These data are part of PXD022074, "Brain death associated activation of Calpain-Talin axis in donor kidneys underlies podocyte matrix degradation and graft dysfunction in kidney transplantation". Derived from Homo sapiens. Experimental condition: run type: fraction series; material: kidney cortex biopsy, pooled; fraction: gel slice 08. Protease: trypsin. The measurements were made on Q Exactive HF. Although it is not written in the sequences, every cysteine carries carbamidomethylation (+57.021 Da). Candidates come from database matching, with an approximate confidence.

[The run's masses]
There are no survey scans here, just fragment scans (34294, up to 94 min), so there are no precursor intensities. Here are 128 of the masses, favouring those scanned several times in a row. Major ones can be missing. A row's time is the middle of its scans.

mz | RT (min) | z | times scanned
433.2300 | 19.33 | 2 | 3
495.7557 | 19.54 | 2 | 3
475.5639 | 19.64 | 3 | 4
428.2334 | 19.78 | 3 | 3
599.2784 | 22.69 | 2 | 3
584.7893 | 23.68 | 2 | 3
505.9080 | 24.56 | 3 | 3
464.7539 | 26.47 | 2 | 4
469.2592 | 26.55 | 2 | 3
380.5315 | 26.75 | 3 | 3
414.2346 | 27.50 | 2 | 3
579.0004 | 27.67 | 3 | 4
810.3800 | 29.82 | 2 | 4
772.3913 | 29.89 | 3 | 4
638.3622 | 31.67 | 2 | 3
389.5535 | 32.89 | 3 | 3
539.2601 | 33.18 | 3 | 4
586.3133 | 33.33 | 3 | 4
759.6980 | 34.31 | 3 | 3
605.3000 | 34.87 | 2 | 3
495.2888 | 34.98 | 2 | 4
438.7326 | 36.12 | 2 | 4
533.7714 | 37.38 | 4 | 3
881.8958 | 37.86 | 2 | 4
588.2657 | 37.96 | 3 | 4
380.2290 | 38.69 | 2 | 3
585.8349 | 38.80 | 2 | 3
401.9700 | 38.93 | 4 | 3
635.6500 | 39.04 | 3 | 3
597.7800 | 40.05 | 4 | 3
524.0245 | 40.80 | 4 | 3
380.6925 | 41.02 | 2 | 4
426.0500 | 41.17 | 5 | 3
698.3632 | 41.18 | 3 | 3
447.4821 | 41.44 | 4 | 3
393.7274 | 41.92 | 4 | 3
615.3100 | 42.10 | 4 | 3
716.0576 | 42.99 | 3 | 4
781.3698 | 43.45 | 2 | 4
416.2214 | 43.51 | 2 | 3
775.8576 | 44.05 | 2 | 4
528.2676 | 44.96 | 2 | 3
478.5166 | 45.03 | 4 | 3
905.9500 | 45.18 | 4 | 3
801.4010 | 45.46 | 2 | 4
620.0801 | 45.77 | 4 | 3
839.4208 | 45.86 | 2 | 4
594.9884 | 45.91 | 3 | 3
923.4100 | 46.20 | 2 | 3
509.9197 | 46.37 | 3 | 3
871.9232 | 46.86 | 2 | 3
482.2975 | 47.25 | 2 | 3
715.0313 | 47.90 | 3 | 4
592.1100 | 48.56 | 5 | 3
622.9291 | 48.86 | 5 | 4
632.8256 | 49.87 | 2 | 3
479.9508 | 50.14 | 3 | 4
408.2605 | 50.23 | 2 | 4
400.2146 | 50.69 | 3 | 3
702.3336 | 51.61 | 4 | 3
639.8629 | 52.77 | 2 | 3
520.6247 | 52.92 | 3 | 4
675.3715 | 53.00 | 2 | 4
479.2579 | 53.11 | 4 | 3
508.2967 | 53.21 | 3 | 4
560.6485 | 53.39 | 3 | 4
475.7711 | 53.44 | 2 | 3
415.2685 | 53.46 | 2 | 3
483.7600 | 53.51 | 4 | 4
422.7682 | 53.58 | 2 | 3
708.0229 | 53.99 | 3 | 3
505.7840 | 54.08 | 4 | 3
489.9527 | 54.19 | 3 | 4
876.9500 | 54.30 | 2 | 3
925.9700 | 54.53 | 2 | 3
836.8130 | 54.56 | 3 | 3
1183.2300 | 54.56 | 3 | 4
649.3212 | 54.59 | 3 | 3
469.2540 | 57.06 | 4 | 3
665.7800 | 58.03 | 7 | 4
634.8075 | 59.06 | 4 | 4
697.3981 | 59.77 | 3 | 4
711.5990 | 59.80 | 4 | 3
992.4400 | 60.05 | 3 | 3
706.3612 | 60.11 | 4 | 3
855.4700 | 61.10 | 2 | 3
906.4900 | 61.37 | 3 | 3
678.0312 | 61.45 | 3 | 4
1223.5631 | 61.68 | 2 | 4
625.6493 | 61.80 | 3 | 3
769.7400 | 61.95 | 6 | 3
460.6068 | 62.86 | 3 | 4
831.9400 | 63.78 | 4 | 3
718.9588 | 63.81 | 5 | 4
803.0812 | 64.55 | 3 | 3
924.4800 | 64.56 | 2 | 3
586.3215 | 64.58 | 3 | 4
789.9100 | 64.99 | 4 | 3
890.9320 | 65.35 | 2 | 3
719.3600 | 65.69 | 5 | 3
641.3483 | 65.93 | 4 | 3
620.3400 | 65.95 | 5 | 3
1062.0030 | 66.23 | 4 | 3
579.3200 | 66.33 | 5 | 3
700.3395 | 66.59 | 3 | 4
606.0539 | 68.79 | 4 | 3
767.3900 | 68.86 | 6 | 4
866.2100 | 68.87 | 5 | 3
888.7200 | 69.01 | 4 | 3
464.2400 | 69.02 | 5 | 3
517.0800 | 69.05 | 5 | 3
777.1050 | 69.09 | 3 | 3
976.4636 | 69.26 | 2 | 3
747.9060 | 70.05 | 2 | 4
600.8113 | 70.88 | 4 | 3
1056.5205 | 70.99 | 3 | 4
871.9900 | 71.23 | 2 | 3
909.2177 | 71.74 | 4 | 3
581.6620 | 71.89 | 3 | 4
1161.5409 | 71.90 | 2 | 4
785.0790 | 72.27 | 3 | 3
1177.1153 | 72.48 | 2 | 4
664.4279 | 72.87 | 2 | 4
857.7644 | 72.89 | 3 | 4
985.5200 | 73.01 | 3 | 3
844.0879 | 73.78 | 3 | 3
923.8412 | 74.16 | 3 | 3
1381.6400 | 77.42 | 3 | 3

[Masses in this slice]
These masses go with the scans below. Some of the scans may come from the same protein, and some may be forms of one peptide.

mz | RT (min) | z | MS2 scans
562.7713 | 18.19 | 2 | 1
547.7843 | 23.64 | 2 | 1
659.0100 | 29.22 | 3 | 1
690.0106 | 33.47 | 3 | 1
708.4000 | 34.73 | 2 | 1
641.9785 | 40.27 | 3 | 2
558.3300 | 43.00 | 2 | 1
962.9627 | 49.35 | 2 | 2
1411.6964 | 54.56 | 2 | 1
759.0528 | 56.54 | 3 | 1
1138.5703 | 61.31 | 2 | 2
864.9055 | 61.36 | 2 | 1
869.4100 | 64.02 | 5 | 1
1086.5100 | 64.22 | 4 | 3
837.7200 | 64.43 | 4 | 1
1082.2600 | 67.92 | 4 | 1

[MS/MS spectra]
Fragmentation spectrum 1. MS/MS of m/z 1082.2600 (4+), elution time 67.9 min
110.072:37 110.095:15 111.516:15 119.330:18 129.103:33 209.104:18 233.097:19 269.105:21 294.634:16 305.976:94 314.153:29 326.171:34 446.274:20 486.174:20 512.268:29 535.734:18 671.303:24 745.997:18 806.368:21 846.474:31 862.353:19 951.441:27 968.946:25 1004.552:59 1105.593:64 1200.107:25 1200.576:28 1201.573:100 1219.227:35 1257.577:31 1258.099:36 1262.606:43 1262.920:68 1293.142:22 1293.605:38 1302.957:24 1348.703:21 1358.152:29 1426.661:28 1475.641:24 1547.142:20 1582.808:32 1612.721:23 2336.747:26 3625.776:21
Top candidate: MTVAHMWFDNQIHEADTTEN[+0.9840]QSGVSFDKTSATWLALSR
Conf.: 65%
Alternatives: MTVAHMWFDNQIHEADTTENQ[+0.9840]SGVSFDKTSATWLALSR, 15%; something else, 20%
Same sequence; the site is what is uncertain.
Annotation (top candidate): y33+++ at 1262.920 | y10 at 1105.593 | y9 at 1004.552 | y24++ at 1293.605 | imm H at 110.072 | y23++ at 1258.099 | y32+++ at 1219.227 | y14 at 1582.808 | y7 at 846.474 | b3-H2O at 314.153 | y25++ at 1358.152 | y26++ at 1426.661 | y22++ at 1200.576 | y26+++ at 951.441 | b6 at 671.303 | int HM at 269.105 | b13++ at 806.368 | y12 at 1348.703 | y4 at 446.274 | b27++ at 1547.142 | b2 at 233.097 | b14-NH3++ at 862.353 | int AH at 209.104

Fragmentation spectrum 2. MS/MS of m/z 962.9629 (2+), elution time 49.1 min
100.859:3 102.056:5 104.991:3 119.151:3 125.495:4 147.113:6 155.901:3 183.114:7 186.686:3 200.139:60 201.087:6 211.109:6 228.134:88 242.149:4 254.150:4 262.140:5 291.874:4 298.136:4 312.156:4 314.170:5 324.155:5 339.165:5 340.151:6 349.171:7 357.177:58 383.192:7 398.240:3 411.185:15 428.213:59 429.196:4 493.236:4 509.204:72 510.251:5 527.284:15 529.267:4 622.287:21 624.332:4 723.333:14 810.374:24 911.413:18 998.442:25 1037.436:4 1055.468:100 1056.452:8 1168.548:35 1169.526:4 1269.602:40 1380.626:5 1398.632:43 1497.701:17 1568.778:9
Top candidate: NLEAVETLGSTSTICSDK
Conf.: 99%
Alternatives: nothing close
Annotation: y10 at 1055.468 | b2 at 228.134 | y4 at 509.204 | a2 at 200.139 | b4 at 428.213 | b3 at 357.177 | y13 at 1398.632 | y12 at 1269.602 | y11 at 1168.548 | y9 at 998.442 | y7 at 810.374 | y5 at 622.287 | y8 at 911.413 | y14 at 1497.701 | b5 at 527.284 | b4-NH3 at 411.185 | y6 at 723.333 | y3 at 349.171 | y1 at 147.113 | b2-NH3 at 211.109 | b3-NH3 at 340.151 | int EA at 201.087 | imm E at 102.056 | b5-NH3 at 510.251 | int LEA at 314.170 | y2 at 262.140 | b3-H2O at 339.165 | y13-H2O at 1380.626 | int EAVE at 429.196

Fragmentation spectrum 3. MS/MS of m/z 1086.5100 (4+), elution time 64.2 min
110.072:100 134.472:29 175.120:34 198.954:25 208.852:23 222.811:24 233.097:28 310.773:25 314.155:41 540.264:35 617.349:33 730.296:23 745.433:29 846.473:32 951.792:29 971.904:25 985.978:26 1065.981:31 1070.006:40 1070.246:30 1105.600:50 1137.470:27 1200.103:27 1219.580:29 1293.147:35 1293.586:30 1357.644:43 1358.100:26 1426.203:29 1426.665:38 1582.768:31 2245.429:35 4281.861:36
Top candidate: MTVAHM[+15.9949]WFDNQIHEADTTENQSGVSFDKTSATWLALSR selected as M+2
Conf.: 85%
Alternatives: something else, 15%
Annotation: imm H at 110.072 | y10 at 1105.600 | y25++ at 1357.644 | b3-H2O at 314.155 | p-CH4SO++++ at 1070.006 | b12-CH4SO at 1426.665 | y24++ at 1293.147 | b5 at 540.264 | y1 at 175.120 | y11++ at 617.349 | y7 at 846.473 | y26++ at 1426.203 | y6 at 745.433 | b2 at 233.097 | b19++ at 1137.470 | y22++ at 1200.103 | b16++ at 971.904

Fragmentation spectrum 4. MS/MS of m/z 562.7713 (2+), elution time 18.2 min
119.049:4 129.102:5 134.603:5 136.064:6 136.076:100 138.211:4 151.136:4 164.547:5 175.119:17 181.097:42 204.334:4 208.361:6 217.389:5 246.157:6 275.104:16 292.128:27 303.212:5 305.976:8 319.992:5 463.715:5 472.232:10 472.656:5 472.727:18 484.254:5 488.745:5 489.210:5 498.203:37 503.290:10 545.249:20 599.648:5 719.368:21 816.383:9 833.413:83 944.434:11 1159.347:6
Top candidate: YQNSEEKAR
Conf.: 99%
Alternatives: nothing close
Annotation: imm Y at 136.076 | y7 at 833.413 | b2 at 292.128 | y6 at 719.368 | y8-NH3++ at 472.727 | y1 at 175.119 | b2-NH3 at 275.104 | y8-NH3 at 944.434 | y8-H2O++ at 472.232 | y4 at 503.290 | y7-NH3 at 816.383 | y2 at 246.157

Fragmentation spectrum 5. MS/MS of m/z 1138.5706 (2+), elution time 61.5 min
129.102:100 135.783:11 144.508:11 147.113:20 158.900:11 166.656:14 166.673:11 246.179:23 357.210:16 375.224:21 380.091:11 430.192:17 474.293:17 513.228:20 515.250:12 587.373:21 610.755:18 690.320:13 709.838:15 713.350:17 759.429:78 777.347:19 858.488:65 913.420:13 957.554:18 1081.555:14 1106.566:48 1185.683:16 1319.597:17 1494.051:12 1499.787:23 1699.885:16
Top candidate: N[+0.9840]GEKM[+15.9949]SINAEEVVVGDLVEVK
Conf.: 90%
Alternatives: nothing close
Annotation: y1-H2O at 129.102 | y7 at 759.429 | y8 at 858.488 | p-CH4SO++ at 1106.566 | y14 at 1499.787 | y2 at 246.179 | y5 at 587.373 | y3 at 375.224 | b5-CH4SO at 513.228 | y1 at 147.113 | b7 at 777.347 | y9 at 957.554 | b11++ at 610.755 | b12 at 1319.597 | b7-CH4SO at 713.350 | y4 at 474.293 | b4 at 430.192 | y3-H2O at 357.210 | y16 at 1699.885 | y11 at 1185.683 | b13++ at 709.838

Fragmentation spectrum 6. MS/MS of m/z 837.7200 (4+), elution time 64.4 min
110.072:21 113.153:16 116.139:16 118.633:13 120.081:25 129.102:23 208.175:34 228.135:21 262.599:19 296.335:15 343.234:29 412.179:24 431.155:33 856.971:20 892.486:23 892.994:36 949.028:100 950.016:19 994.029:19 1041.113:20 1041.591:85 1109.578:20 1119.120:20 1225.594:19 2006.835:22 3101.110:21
Top candidate: LLREDVEYRPLTLNALLAVGPGAGEAQGVPVK selected as M+2
Conf.: 60%
Alternatives: something else, 40%
Annotation: b16++ at 949.028 | b15++ iso1 at 892.994 | y3 at 343.234 | int PGAGE at 412.179 | y1-H2O at 129.102 | b15++ at 892.486 | int AVG at 228.135 | b20++ at 1119.120 | b14++ at 856.971 | y12 at 1109.578

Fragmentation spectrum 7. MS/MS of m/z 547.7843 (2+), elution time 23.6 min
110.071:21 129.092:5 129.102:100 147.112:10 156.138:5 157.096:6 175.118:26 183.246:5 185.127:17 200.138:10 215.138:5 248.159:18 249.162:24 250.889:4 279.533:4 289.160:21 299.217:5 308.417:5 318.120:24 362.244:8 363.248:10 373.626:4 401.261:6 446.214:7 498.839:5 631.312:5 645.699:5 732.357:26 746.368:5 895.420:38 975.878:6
Top candidate: AKYTLNDNR
Conf.: 99%
Alternatives: nothing close
Annotation: y7 at 895.420 | y1 at 175.118 | y6 at 732.357 | y2 at 289.160 | b2 at 200.138 | y5 at 631.312

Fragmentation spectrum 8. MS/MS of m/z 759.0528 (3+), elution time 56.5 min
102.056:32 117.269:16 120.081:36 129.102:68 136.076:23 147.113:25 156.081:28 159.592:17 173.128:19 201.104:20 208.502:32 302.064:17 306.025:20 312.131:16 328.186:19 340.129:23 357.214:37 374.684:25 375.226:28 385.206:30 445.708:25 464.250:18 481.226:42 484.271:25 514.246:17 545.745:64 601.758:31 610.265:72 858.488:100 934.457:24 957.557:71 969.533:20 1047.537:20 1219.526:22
Compared with scan 5, the neutral mass is about 0.99 Da lighter. Shared peaks include that scan's y1, y3, y8 and y9. Moved by the same mass, divided by the ion's charge: scan 5's b11++ to 610.265.
Top candidate: NGEKM[+15.9949]SINAEEVVVGDLVEVK
Conf.: 90%
Alternatives: nothing close
Annotation: y8 at 858.488 | b11++ at 610.265 | y9 at 957.557 | y1-H2O at 129.102 | b10++ at 545.745 | b9++ at 481.226 | y3-H2O at 357.214 | imm E at 102.056 | b11-NH3++ at 601.758 | int VGDL at 385.206 | y3 at 375.226 | y1 at 147.113 | b8++ at 445.708 | b11 at 1219.526 | int EVV at 328.186

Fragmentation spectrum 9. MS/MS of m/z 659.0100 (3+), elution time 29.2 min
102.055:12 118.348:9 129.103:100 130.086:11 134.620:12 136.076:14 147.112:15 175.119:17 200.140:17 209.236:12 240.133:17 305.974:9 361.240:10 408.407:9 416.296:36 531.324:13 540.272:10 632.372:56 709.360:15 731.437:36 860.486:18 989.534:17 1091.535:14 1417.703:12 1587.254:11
Top candidate: EKATQPETTEEVTDLKR
Conf.: 90%
Alternatives: nothing close
Annotation: y5 at 632.372 | y6 at 731.437 | y3 at 416.296 | y7 at 860.486 | y1 at 175.119 | y8 at 989.534 | b2-H2O at 240.133 | y3-NH3++ at 200.140 | y12++ at 709.360 | y4 at 531.324 | y12 at 1417.703 | a1 at 102.055 | b5-H2O at 540.272

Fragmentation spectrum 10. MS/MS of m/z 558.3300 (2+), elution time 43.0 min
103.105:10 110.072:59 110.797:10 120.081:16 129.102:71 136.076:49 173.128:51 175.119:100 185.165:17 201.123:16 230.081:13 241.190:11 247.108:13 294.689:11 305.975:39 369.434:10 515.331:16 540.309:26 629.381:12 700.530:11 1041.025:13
Top candidate: KTTVGNQVIR
Conf.: 80%
Alternatives: something else, 20%
Annotation: y1 at 175.119 | y4 at 515.331 | y5 at 629.381

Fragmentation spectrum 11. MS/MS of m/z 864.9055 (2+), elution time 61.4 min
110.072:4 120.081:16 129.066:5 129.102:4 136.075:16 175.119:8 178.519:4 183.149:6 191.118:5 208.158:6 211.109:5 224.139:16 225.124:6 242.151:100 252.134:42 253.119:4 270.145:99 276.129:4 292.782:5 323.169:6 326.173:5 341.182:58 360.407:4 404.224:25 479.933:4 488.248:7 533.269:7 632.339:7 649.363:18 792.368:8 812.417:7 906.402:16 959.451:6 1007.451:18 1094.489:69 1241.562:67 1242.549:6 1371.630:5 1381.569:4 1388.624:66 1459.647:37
Top candidate: [+42.0106]-NIAFFSTNCVEGTAR
Conf.: 60%
Alternatives: something else, 40%
Annotation: a2 at 242.151 | b2 at 270.145 | y10 at 1094.489 | y11 at 1241.562 | y12 at 1388.624 | b3 at 341.182 | b2-H2O at 252.134 | y13 at 1459.647 | y4 at 404.224 | y9 at 1007.451 | y8 at 906.402 | imm F at 120.081 | y7 at 792.368 | y1 at 175.119 | y6 at 632.339 | b4 at 488.248 | y5 at 533.269 | b3-H2O at 323.169 | a1 at 129.066 | b2-NH3 at 253.119

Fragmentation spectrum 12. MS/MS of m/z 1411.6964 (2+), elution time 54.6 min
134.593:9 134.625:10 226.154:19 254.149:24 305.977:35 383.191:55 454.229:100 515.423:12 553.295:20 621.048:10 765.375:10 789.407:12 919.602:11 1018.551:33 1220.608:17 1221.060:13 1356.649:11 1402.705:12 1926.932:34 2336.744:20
Top candidate: [+26.0157]-NLEAVETLGSTSTICSDKTGTLTQNR
Conf.: 40%
Alternatives: something else, 60%
Annotation: b4 at 454.229 | b3 at 383.191 | y18 at 1926.932 | y9 at 1018.551 | b2 at 254.149 | b5 at 553.295 | a2 at 226.154 | y11 at 1220.608 | y7 at 789.407 | p-H2O++ at 1402.705 | b7-H2O at 765.375

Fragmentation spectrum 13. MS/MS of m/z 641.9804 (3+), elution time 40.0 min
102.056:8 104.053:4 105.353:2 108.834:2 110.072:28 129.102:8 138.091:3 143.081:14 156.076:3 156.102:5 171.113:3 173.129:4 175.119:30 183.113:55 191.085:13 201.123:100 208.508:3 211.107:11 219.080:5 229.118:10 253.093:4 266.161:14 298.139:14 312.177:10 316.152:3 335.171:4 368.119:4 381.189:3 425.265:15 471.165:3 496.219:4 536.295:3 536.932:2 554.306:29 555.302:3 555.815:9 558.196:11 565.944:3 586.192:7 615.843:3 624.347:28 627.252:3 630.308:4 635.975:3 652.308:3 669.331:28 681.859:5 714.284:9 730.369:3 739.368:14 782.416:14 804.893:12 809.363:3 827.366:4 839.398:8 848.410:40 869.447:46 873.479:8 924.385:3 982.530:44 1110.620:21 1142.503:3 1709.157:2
Top candidate: EVSMDDHKLSLDELHR
Conf.: 99%
Alternatives: nothing close
Annotation: a2 at 201.123 | y7 at 869.447 | y8 at 982.530 | y14++ at 848.410 | y1 at 175.119 | y4 at 554.306 | imm H at 110.072 | y5 at 669.331 | y10++ at 624.347 | y9 at 1110.620 | y3 at 425.265 | b3-H2O at 298.139 | y12++ at 739.368 | y6 at 782.416 | int HK at 266.161 | int SM-CO at 191.085 | y13++ at 804.893 | b2-H2O at 211.107 | y2 at 312.177 | b2 at 229.118 | y9++ at 555.815 | y14-H2O++ at 839.398 | a1 at 102.056 | int SM at 219.080 | y11++ at 681.859 | int DDH at 368.119 | y5++ at 335.171 | int DH at 253.093 | imm M at 104.053 | y14+++ at 565.944 | y12-H2O++ at 730.369 | int DHK at 381.189 | y5-NH3 at 652.308 | b3 at 316.152 | b10 at 1142.503 | p-H2O+++ at 635.975 | y4-H2O at 536.295 | b8-H2O at 924.385 | y13+++ at 536.932

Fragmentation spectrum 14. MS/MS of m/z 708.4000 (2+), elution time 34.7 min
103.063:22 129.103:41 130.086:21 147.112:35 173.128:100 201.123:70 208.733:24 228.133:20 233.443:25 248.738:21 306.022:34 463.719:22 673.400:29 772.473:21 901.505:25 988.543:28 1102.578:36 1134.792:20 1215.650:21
Top candidate: TVLNSEVLEQRK
Conf.: 99%
Alternatives: nothing close
Annotation: a2 at 173.128 | b2 at 201.123 | y1-H2O at 129.103 | y9 at 1102.578 | y1 at 147.112 | y5 at 673.400 | y8 at 988.543 | y7 at 901.505 | y10 at 1215.650 | y1-NH3 at 130.086 | y6 at 772.473 | int LN at 228.133

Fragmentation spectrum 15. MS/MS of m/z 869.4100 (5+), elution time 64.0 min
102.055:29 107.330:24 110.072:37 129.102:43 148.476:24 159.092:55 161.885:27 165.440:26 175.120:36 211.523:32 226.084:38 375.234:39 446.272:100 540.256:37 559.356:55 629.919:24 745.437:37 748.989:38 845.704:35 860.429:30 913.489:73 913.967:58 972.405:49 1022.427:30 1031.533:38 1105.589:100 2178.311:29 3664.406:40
Top candidate: MTVAHM[+15.9949]WFDNQIHEADTTENQSGVSFDKTSATWLALSR selected as M+2
Conf.: 25%
Alternatives: MTVAHM[+15.9949]WFDN[+0.9840]QIHEADTTENQSGVSFDKTSATWLALSR selected as M+1, 20%; something else, 55%
The extra dalton could be deamidation or an isotope peak.
Annotation (top candidate): y10 at 1105.589 | y4 at 446.272 | y17++ at 913.489 | y5 at 559.356 | imm W at 159.092 | y3 at 375.234 | b5 at 540.256 | imm H at 110.072 | y6 at 745.437 | y1 at 175.120 | b17++ at 1022.427 | imm E at 102.055

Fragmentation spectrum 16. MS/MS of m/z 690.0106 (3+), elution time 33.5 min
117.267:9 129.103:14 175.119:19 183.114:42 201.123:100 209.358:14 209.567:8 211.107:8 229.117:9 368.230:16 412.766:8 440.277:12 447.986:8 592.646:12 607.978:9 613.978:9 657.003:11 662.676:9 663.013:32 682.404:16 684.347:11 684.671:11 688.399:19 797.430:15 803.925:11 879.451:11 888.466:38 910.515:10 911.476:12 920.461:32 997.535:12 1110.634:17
Compared with scan 13, the neutral mass is about 144.09 Da heavier. Shared peaks include scan 13's b2. Moved by the same mass, divided by the ion's charge: scan 13's y14++ to 920.461 (y15++ here), y14+++ to 613.978 (y15+++ here).
Top candidate: EVSM[+15.9949]DDHKLSLDELHRK
Conf.: 99%
Alternatives: nothing close
Annotation: a2 at 201.123 | y15-CH4SO++ at 888.466 | y15++ at 920.461 | y11++ at 688.399 | y9 at 1110.634 | y5 at 682.404 | y6 at 797.430 | y1-H2O at 129.103 | y3 at 440.277 | y7 at 910.515 | y15+++ at 613.978 | b2 at 229.117 | b2-H2O at 211.107

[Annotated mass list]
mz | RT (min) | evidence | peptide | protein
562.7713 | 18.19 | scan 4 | YQNSEEKAR | SHTN1
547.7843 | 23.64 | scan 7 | AKYTLNDNR | PLXNB1
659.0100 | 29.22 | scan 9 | EKATQPETTEEVTDLKR | SHTN1
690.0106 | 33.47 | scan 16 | EVSM[+15.9949]DDHKLSLDELHRK | ATP1A1
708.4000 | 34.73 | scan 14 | TVLNSEVLEQRK | SHTN1
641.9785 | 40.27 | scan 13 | EVSMDDHKLSLDELHR | ATP1A1
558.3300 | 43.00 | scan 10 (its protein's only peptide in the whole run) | KTTVGNQVIR (uncertain) | DNM3 (or a close relative), if the peptide is right (rests on one peptide)
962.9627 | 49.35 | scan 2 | NLEAVETLGSTSTICSDK | ATP1A1 (or a close relative)
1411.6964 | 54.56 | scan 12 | [+26.0157]-NLEAVETLGSTSTICSDKTGTLTQNR (only a guess) | ATP1A1 (or a close relative), if the peptide is right
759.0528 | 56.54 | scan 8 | NGEKM[+15.9949]SINAEEVVVGDLVEVK | ATP1A1
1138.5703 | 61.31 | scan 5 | N[+0.9840]GEKM[+15.9949]SINAEEVVVGDLVEVK | ATP1A1
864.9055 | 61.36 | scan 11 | [+42.0106]-NIAFFSTNCVEGTAR (uncertain) | ATP1A1, if the peptide is right
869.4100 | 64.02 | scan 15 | MTVAHM[+15.9949]WFDNQIHEADTTENQSGVSFDKTSATWLALSR selected as M+2 (only a guess) | ATP1A1, if the peptide is right
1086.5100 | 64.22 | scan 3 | MTVAHM[+15.9949]WFDNQIHEADTTENQSGVSFDKTSATWLALSR selected as M+2 | ATP1A1
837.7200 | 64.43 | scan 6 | LLREDVEYRPLTLNALLAVGPGAGEAQGVPVK selected as M+2 (uncertain) | PLXNB1, if the peptide is right
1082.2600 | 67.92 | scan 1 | MTVAHMWFDNQIHEADTTEN[+0.9840]QSGVSFDKTSATWLALSR (uncertain) | ATP1A1, if the peptide is right

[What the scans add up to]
- Scans 2, 3, 5, 8, 13 and 16: 5 peptides of Sodium/potassium-transporting ATPase subunit alpha-1 (ATP1A1, P05023). These scans cover residues 38-54, 174-194, 360-377 and 386-423 of its 1023 residues. 1 of the peptides could also come from a close relative. Scans 1, 11, 12 and 15 may belong here too.
- Scans 4, 9 and 14: 3 peptides of Shootin-1 (SHTN1, A0MZ66). These scans cover residues 187-198, 324-332 and 391-407 of its 631 residues.